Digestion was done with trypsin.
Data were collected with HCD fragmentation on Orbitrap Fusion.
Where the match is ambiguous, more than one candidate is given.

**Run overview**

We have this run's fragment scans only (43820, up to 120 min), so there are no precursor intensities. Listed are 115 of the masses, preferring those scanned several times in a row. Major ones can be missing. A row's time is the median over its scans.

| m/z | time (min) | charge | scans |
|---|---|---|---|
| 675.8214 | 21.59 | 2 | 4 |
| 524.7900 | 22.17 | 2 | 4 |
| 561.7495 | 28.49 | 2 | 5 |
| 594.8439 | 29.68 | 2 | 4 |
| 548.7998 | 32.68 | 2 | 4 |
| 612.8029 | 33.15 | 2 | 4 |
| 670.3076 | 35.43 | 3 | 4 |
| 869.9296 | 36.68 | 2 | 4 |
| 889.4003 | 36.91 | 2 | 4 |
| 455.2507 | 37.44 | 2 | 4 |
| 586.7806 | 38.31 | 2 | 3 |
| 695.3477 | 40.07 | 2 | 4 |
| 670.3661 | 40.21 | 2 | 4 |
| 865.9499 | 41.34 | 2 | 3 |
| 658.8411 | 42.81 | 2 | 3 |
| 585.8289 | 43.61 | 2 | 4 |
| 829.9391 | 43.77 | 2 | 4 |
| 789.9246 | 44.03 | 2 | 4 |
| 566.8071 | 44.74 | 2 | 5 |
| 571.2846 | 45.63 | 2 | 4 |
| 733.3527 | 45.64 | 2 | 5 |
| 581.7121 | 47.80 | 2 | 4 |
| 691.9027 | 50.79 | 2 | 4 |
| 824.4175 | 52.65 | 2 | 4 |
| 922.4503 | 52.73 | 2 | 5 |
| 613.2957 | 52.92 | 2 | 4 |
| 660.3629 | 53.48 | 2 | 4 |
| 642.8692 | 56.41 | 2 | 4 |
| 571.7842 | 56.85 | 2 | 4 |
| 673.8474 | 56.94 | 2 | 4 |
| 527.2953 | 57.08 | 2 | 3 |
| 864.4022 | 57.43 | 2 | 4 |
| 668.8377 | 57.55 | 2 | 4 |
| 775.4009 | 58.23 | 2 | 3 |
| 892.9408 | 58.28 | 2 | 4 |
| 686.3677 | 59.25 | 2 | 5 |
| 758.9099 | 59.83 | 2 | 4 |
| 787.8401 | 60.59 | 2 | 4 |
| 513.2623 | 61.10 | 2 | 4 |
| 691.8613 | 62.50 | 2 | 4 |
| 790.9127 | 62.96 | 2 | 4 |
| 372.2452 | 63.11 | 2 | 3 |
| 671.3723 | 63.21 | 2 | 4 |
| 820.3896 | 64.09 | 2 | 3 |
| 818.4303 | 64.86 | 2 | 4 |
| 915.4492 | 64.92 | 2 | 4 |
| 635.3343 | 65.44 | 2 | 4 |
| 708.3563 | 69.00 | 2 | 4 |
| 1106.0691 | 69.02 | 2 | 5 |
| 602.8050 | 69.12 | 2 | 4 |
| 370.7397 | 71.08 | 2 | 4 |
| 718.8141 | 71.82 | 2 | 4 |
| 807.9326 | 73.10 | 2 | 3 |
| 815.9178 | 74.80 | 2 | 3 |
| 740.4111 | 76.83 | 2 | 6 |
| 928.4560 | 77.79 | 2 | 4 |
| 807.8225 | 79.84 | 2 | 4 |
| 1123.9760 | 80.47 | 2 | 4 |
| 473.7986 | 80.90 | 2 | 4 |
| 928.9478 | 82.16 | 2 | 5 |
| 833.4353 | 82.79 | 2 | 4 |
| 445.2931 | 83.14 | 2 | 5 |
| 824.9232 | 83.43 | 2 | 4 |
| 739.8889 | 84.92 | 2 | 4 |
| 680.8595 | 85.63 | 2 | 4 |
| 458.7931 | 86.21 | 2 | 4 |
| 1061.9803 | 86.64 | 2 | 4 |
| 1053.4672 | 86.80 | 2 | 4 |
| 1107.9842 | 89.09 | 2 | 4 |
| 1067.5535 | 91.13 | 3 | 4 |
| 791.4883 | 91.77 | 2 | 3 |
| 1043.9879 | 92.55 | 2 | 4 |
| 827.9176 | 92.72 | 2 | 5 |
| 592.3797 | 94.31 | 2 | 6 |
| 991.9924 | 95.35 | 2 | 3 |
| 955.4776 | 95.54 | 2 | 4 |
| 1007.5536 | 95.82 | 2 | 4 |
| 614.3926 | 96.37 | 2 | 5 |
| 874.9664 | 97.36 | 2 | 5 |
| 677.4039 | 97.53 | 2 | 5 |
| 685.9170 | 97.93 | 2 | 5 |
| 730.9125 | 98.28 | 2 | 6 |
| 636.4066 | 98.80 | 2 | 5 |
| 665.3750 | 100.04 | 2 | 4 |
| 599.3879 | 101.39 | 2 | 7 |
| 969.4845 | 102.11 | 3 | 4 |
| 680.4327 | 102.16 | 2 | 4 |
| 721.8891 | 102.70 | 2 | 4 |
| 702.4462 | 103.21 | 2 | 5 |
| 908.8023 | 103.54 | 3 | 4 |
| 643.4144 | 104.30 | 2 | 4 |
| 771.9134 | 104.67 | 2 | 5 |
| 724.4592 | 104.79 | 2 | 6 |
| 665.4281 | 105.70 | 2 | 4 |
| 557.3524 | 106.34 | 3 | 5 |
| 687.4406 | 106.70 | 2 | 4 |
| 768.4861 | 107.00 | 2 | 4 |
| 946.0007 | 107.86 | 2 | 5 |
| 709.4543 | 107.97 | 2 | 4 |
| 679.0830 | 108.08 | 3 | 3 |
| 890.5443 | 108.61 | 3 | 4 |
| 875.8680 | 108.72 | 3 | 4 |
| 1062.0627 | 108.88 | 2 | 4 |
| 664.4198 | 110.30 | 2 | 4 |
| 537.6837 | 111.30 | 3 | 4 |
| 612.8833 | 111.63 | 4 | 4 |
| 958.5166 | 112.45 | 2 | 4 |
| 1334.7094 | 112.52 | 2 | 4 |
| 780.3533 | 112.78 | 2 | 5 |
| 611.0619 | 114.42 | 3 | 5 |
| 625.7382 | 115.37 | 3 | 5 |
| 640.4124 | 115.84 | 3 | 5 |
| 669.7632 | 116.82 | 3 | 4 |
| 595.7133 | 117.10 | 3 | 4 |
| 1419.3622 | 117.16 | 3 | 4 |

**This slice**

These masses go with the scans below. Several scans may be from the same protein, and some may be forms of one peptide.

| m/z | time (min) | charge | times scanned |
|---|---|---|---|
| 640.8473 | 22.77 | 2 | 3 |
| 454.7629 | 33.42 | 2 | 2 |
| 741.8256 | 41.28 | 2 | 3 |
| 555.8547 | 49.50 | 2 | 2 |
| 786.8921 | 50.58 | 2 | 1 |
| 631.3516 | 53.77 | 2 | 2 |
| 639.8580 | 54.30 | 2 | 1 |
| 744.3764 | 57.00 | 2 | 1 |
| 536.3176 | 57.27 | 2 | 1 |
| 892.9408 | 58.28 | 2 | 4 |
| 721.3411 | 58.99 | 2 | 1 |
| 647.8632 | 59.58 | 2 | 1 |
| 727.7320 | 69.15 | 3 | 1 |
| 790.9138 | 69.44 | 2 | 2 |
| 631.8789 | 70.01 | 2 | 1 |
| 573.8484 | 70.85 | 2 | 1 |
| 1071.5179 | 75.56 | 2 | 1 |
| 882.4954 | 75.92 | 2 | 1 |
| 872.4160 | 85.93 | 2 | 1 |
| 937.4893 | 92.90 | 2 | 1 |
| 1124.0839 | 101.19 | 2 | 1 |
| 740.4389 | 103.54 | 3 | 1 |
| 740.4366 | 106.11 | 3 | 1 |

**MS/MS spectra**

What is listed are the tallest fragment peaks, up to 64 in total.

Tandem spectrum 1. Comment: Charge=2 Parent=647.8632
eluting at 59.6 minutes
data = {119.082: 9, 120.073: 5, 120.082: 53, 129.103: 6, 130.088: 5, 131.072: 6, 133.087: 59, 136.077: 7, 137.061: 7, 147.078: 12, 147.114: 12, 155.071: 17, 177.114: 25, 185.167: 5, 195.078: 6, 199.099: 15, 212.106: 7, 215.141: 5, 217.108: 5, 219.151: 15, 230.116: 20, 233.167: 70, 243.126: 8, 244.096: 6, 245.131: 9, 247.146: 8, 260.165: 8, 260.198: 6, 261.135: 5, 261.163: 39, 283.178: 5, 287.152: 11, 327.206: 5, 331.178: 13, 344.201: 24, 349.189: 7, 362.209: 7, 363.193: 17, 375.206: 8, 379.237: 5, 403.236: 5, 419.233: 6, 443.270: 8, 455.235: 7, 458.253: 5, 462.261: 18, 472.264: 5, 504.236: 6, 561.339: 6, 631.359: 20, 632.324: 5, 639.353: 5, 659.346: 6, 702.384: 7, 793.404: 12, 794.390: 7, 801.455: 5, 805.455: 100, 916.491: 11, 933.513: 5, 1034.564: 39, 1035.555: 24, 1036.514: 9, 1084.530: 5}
Assignments:
y1	147.114
y3	363.193
y4	462.261
y7	805.455
y8	933.513
y9	1034.564
b2	261.163
b3	362.209
y1-H2O	129.103
y1-NH3	130.088
y8-NH3	916.491
y8-H2O^2+	458.253
b3-H2O	344.201
b4-H2O	472.264
a2	233.167
precursor-NH3^2+	639.353
internal TQ-H2O	212.106
internal LT	215.141
internal FV-CO	219.151
internal TQ	230.116
internal PF	245.131
internal FV	247.146
internal PFVV	443.270
internal PFVVSE	659.346
imm(F)	120.082
Candidate: FLTQPFVVSEK [near certain, 99%]

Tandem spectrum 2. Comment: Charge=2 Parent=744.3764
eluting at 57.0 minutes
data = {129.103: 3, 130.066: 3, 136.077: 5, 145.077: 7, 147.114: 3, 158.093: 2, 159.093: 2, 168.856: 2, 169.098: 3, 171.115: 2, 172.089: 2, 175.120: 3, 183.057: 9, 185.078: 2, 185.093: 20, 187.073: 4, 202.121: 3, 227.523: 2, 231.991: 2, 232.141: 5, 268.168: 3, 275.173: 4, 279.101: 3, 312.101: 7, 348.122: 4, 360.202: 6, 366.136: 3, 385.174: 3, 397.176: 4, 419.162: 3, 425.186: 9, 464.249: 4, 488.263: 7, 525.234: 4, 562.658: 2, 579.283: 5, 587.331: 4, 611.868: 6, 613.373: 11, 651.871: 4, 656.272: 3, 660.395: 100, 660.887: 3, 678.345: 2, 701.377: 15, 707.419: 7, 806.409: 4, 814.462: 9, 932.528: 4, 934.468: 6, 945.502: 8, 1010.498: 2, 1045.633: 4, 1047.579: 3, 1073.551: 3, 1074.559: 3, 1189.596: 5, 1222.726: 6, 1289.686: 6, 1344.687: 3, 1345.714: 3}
Assignments:
y1	175.120
y2	232.141
y3	360.202
y4	488.263
y5	587.331
y6	701.377
y7	814.462
y8	945.502
b2	187.073
y1-NH3	158.093
b4-H2O	397.176
b5-H2O	525.234
b6-H2O	656.272
Candidate: EGLDQMLNVQQGR [near certain, 99%]

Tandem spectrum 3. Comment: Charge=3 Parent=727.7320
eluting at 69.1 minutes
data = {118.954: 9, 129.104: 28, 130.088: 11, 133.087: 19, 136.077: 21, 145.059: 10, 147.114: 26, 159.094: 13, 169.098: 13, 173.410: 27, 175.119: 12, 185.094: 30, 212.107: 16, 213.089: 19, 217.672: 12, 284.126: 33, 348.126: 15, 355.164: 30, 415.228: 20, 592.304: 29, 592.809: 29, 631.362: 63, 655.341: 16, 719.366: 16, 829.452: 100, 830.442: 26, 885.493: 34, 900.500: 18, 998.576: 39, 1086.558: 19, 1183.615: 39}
Assignments:
y1	147.114
y8	829.452
y8^2+	415.228
y9	900.500
y11	1086.558
y12	1183.615
y12^2+	592.304
b8	885.493
b9	998.576
y1-H2O	129.104
y1-NH3	130.088
internal PDA	284.126
internal PDAA	355.164
y12^2+ isotope	592.809
Candidate: VKENFPGLLPDAAPNVSDVAK [very likely, 90%]

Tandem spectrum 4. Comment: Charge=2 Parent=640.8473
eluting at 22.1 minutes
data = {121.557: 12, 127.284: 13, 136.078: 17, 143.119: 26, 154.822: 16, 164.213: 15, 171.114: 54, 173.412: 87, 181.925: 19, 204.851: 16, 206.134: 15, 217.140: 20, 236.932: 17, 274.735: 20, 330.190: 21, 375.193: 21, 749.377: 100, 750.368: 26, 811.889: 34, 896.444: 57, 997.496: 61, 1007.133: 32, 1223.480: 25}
Assignments:
y7	749.377
y7^2+	375.193
y8	896.444
y9	997.496
b2	171.114
a2	143.119
Candidate: VALTFPESTSTK [very likely, 90%]

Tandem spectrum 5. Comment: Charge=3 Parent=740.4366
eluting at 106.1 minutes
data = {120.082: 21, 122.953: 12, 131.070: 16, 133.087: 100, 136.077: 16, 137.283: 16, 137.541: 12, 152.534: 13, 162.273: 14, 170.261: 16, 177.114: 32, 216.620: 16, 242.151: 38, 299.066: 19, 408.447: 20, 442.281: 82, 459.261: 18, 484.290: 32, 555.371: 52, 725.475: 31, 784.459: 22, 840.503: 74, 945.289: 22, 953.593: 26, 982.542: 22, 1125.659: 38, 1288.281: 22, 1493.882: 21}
Assignments:
y4	442.281
y5	555.371
y7	725.475
y8	840.503
y9	953.593
y11	1125.659
b5	484.290
Candidate: KAVNAPLETGITAIDAVLPIGR [very likely, 90%]

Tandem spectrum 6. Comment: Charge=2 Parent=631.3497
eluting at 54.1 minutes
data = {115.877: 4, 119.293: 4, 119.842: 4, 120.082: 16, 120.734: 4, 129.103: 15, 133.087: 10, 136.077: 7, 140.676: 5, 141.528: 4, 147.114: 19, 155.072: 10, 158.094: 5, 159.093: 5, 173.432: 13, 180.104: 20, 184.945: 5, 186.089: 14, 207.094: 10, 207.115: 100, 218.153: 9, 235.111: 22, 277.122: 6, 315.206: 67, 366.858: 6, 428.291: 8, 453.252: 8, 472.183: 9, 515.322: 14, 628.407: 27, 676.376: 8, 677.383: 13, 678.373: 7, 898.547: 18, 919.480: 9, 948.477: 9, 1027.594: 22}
Assignments:
y1	147.114
y2	218.153
y3	315.206
y4	428.291
y5	515.322
y6	628.407
y9	898.547
y10	1027.594
b2	235.111
y1-H2O	129.103
a2	207.115
internal FE	277.122
imm(F)	120.082
Candidate: SFEGNVLSIPAK [near certain, 99%]

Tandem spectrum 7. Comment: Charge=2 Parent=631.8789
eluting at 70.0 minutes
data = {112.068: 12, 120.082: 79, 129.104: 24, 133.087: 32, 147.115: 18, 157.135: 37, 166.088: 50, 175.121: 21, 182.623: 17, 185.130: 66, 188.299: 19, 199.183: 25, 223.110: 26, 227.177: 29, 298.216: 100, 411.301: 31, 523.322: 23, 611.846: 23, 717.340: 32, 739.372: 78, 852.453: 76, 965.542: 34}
Assignments:
y1	147.115
y7	739.372
y8	852.453
y9	965.542
b2	185.130
b3	298.216
b4	411.301
y1-H2O	129.104
a2	157.135
internal LI-CO	199.183
internal LI	227.177
Candidate: IALILGGVSYEK [very likely, 90%]

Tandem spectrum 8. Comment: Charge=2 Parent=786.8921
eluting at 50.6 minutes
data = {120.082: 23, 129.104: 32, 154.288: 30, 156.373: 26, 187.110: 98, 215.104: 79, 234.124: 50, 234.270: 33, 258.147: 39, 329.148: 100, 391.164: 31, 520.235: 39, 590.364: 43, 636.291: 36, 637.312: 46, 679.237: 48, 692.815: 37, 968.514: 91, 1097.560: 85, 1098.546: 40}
Assignments:
y8	968.514
y9	1097.560
b2	215.104
b3	329.148
y1-H2O	129.104
y2-NH3	258.147
a2	187.110
internal NFE	391.164
imm(F)	120.082
Candidate: DVNFESYQTTIQK [very likely, 90%]

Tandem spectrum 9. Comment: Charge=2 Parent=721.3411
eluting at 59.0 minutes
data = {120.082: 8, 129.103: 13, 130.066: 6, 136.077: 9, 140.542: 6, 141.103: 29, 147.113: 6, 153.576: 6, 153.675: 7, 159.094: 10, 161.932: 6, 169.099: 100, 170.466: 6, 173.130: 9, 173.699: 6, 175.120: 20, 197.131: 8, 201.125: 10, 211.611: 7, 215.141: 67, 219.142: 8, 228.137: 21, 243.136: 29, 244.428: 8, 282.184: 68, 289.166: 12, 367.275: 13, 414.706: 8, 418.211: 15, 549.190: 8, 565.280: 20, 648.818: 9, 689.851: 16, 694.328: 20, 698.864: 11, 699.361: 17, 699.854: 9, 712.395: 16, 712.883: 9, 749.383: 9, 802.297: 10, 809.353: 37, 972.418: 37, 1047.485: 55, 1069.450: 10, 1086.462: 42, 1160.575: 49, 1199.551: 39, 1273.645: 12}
Assignments:
y1	175.120
y2	289.166
y3	418.211
y4	565.280
y5	694.328
y6	809.353
y7	972.418
y8	1086.462
y9	1199.551
b2	243.136
a2	215.141
imm(F)	120.082
imm(Y)	136.077
Candidate: EILNYDEFENR [near certain, 99%]

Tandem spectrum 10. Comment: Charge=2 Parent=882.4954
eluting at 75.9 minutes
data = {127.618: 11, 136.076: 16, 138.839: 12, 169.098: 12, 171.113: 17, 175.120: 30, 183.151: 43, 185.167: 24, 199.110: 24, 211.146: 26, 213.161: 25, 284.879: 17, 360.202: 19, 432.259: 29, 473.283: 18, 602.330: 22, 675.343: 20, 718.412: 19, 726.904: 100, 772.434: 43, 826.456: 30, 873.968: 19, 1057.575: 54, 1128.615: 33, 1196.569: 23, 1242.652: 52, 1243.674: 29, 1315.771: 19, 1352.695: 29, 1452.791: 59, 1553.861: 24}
Assignments:
y1	175.120
y3	360.202
y4	473.283
y5	602.330
y7	772.434
y10	1057.575
y11	1128.615
y12	1242.652
y14	1452.791
y14^2+	726.904
y15	1553.861
b2	211.146
a2	183.151
precursor-NH3^2+	873.968
internal GI	171.113
internal PT	199.110
Candidate: IPTPLNAGEVGIEIGQR [near certain, 99%]

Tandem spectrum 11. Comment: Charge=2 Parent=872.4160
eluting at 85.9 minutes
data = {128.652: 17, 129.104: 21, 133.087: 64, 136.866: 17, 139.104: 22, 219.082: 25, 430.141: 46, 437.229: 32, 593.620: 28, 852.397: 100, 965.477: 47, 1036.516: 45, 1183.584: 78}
Assignments:
y7	852.397
y8	965.477
y9	1036.516
y10	1183.584
y1-H2O	129.104
b4-H2O	430.141
a2	219.082
Candidate: DMNSLFALGYNEQNK [very likely, 90%]

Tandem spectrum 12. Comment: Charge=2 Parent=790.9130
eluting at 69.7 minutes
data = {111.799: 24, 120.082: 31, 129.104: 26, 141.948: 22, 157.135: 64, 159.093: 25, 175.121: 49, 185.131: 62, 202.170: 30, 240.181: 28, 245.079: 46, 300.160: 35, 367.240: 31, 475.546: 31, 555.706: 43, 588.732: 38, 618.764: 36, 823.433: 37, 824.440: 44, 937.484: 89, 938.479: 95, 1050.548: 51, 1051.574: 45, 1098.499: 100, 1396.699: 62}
Assignments:
y1	175.121
y7	823.433
y8	937.484
y9	1050.548
b2	185.131
b3	300.160
a2	157.135
imm(F)	120.082
y7 isotope	824.440
Candidate: AIDETLNSTFEIAR at M+1 [very likely, 90%]

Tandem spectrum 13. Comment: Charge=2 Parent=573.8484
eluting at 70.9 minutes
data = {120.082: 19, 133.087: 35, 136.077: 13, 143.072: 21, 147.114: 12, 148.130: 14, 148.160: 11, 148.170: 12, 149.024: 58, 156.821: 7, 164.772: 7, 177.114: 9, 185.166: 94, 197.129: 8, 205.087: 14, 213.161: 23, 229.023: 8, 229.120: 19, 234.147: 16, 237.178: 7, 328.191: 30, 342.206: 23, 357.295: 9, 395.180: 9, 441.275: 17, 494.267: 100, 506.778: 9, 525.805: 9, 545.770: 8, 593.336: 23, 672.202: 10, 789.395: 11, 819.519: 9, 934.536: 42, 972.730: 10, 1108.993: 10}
Assignments:
y1	147.114
y2	234.147
y4	494.267
y5	593.336
y8	934.536
b2	213.161
b3	328.191
b4	441.275
a2	185.166
internal VP	197.129
internal ID	229.120
internal IDL	342.206
imm(Y)	136.077
Candidate: VIDLLVPYSK [near certain, 99%]

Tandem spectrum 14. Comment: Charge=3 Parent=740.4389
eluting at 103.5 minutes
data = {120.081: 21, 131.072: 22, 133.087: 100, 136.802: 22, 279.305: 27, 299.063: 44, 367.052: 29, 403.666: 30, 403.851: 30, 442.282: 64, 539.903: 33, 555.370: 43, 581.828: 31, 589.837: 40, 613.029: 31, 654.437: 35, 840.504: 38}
Same precursor as scan 5, but 3 min earlier. Recurring here: that scan's y4, y5 and y8.
Assignments:
y4	442.282
y5	555.370
y6	654.437
y8	840.504
Candidate: KAVNAPLETGITAIDAVLPIGR [toss-up, 60%]

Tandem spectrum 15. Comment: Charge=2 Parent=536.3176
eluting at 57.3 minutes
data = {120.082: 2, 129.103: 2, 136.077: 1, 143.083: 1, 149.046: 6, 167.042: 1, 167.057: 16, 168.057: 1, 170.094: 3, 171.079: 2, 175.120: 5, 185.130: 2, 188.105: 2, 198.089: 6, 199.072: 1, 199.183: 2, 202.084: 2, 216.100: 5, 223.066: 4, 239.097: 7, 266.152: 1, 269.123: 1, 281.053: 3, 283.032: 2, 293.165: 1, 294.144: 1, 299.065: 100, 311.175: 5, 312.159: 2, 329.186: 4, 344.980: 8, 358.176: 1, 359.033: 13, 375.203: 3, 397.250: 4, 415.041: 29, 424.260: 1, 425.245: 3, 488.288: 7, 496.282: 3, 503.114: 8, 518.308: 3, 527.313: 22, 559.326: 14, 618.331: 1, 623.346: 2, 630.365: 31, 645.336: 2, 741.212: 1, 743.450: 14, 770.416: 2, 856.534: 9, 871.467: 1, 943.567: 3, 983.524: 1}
Assignments:
y1	175.120
y3	375.203
y4	488.288
y5	559.326
y6	630.365
y7	743.450
y8	856.534
y9	943.567
b2	216.100
b3	329.186
y3-NH3	358.176
b2-H2O	198.089
b2-NH3	199.072
b3-H2O	311.175
b3-NH3	312.159
b4-H2O	424.260
b4-NH3	425.245
b5-NH3	496.282
a2	188.105
precursor-H2O^2+	527.313
Candidate: QSLIAAIAER [near certain, 99%]

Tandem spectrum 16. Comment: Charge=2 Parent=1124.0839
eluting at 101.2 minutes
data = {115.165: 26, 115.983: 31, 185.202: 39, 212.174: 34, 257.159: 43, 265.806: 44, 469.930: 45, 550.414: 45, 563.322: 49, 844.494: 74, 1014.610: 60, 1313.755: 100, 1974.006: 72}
Assignments:
y8	844.494
y10	1014.610
y13	1313.755
y19	1974.006
Candidate: SGETEDTTIADLAVALNTGQIK [toss-up, 60%]

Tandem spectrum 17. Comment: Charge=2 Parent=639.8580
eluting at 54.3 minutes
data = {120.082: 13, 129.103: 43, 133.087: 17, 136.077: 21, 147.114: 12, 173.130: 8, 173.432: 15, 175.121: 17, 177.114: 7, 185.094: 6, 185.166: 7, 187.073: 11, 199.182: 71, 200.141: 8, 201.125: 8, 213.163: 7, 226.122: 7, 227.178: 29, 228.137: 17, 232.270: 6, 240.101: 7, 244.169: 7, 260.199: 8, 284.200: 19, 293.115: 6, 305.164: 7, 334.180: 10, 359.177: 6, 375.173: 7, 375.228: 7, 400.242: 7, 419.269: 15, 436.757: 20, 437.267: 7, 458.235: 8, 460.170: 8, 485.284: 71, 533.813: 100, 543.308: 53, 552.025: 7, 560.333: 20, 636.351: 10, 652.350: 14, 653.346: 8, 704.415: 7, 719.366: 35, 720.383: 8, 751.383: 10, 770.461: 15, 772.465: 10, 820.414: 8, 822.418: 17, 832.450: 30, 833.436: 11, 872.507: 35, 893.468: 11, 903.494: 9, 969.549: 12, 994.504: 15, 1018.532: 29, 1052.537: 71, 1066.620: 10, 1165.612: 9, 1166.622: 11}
Assignments:
y1	147.114
y2	260.199
y3	375.228
y6	719.366
y7	832.450
y9	1052.537
y10	1165.612
b2	227.178
b3	284.200
y1-H2O	129.103
a2	199.182
internal LGY	334.180
internal SEQD	460.170
imm(Y)	136.077
y10 isotope	1166.622
Candidate: ILGYISEQDLK [near certain, 99%]

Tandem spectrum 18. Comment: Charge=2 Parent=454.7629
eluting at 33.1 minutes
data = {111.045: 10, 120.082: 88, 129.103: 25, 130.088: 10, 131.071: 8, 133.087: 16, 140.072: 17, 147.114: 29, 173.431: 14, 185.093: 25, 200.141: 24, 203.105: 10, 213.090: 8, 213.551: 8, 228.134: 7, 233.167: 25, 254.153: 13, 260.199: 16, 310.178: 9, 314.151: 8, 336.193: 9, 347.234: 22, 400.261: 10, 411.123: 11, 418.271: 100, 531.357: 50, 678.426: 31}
Assignments:
y1	147.114
y2	260.199
y3	347.234
y4	418.271
y5	531.357
y6	678.426
y1-H2O	129.103
y1-NH3	130.088
y4-H2O	400.261
b2-H2O	213.090
a2	203.105
imm(F)	120.082
Candidate: ETFIASLK [near certain, 99%]

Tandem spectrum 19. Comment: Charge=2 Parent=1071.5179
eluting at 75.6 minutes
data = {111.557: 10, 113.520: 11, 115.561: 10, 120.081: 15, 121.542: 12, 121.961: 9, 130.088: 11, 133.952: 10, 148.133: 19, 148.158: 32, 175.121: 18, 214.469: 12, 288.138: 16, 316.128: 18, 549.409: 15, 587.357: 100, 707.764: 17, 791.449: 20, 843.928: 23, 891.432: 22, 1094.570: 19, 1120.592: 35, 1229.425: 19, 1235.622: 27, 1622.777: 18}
Assignments:
y1	175.121
y5	587.357
y7	791.449
y10	1120.592
y11	1235.622
y15	1622.777
b2	316.128
a2	288.138
imm(F)	120.081
Candidate: WEGFTGTQDSNQGFPTTIR [very likely, 90%]

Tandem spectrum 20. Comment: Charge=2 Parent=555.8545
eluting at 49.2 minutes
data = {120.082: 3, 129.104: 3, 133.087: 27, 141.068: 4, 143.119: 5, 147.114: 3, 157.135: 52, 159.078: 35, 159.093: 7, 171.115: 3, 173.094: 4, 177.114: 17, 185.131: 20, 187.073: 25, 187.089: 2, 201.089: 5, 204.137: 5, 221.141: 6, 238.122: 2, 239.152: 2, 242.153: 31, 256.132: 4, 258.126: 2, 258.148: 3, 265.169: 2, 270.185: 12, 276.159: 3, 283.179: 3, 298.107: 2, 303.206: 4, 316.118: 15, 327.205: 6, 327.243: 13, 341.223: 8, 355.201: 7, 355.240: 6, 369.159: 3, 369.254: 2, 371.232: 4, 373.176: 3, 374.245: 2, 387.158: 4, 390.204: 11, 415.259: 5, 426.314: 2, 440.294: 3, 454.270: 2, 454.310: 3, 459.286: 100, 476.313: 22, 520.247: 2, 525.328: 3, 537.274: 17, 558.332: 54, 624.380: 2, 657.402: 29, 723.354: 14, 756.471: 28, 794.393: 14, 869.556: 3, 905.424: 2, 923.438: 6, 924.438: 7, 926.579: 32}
Assignments:
y1	147.114
y2	204.137
y3	303.206
y4	374.245
y6	558.332
y7	657.402
y8	756.471
y9	869.556
y10	926.579
b2	185.131
b3	242.153
b4	355.240
b5	454.310
y1-H2O	129.104
a2	157.135
a4	327.243
a5	426.314
internal PSA-H2O	238.122
internal PSA	256.132
internal SAV	258.148
internal GLV	270.185
internal VPSA	355.201
internal GLVV	369.254
Candidate: AIGLVVPSAVGK [near certain, 99%]

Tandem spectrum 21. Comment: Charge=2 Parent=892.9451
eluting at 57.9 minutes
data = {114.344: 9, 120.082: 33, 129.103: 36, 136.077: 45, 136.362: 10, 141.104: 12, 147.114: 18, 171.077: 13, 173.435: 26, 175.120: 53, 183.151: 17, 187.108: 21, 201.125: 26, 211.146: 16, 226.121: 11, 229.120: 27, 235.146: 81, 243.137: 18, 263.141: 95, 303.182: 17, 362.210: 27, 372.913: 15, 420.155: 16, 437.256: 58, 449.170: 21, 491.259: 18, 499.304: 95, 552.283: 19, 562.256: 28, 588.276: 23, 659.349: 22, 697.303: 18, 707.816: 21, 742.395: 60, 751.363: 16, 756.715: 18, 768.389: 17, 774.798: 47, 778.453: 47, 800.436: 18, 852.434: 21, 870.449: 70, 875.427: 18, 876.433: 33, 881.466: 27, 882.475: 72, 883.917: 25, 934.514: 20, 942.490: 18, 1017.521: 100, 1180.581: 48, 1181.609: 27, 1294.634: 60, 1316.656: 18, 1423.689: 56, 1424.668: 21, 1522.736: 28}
Assignments:
y1	175.120
y2	303.182
y4	499.304
y6	742.395
y7	870.449
y8	1017.521
y9	1180.581
y10	1294.634
y11	1423.689
y12	1522.736
b2	263.141
b3	362.210
b4	491.259
y7-H2O	852.434
b5-NH3	588.276
a2	235.146
internal VE-CO	201.125
internal VE	229.120
imm(F)	120.082
imm(Y)	136.077
Candidate: YVVENYFQNEPVQR [near certain, 99%]

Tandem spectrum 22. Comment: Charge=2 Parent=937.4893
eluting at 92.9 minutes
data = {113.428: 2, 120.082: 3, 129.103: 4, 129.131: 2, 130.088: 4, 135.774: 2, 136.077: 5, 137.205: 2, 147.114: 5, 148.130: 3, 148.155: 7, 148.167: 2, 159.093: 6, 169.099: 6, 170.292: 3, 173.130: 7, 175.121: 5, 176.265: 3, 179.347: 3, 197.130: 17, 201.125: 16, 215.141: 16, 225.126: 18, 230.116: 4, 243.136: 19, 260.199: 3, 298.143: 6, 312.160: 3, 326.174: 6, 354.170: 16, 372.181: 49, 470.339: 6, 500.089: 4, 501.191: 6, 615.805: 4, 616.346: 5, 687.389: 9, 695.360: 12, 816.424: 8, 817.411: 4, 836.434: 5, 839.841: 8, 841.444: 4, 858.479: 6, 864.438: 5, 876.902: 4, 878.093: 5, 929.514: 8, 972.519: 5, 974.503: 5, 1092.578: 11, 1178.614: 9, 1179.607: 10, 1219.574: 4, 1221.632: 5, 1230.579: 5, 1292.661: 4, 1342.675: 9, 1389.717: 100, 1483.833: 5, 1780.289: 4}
Assignments:
y1	175.121
y5	616.346
y6	687.389
y7	816.424
y8	929.514
y9	1092.578
y10	1221.632
y11	1292.661
y12	1389.717
y12^2+	695.360
b2	243.136
b3	372.181
b2-H2O	225.126
b3-H2O	354.170
a2	215.141
internal PA	169.099
internal PAE	298.143
imm(Y)	136.077
Candidate: EIEIPAEYLEAAQIER [near certain, 99%]

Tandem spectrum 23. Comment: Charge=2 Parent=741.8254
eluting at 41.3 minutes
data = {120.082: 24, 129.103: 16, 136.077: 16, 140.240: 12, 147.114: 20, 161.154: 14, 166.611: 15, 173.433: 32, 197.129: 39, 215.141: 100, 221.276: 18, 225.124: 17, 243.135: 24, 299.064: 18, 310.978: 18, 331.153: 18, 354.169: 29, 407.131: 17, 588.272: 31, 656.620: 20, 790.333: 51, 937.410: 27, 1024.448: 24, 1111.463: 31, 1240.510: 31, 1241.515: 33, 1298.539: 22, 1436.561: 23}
Assignments:
y1	147.114
y4	588.272
y6	790.333
y7	937.410
y9	1111.463
y10	1240.510
b2	243.135
y1-H2O	129.103
b2-H2O	225.124
b3-H2O	354.169
a2	215.141
imm(F)	120.082
imm(Y)	136.077
y10 isotope	1241.515
Candidate: EIESSFSDYDYK [near certain, 99%]

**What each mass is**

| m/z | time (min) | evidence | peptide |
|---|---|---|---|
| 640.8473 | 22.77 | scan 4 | VALTFPESTSTK |
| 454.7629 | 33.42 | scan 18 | ETFIASLK |
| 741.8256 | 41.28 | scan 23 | EIESSFSDYDYK |
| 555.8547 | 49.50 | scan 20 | AIGLVVPSAVGK |
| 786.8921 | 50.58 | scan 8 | DVNFESYQTTIQK |
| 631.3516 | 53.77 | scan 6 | SFEGNVLSIPAK |
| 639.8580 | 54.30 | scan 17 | ILGYISEQDLK |
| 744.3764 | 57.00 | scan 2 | EGLDQMLNVQQGR |
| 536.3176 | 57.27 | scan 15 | QSLIAAIAER |
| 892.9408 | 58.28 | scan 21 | YVVENYFQNEPVQR |
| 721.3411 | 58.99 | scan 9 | EILNYDEFENR |
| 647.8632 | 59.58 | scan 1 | FLTQPFVVSEK |
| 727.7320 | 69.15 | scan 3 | VKENFPGLLPDAAPNVSDVAK |
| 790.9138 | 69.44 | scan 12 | AIDETLNSTFEIAR at M+1 |
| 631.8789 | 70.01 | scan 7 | IALILGGVSYEK |
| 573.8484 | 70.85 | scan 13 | VIDLLVPYSK |
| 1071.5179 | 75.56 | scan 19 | WEGFTGTQDSNQGFPTTIR |
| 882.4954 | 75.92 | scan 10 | IPTPLNAGEVGIEIGQR |
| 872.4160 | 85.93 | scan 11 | DMNSLFALGYNEQNK |
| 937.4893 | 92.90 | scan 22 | EIEIPAEYLEAAQIER |
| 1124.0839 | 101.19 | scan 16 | SGETEDTTIADLAVALNTGQIK (uncertain) |
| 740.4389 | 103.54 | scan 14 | KAVNAPLETGITAIDAVLPIGR (uncertain) |
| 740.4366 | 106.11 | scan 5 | KAVNAPLETGITAIDAVLPIGR |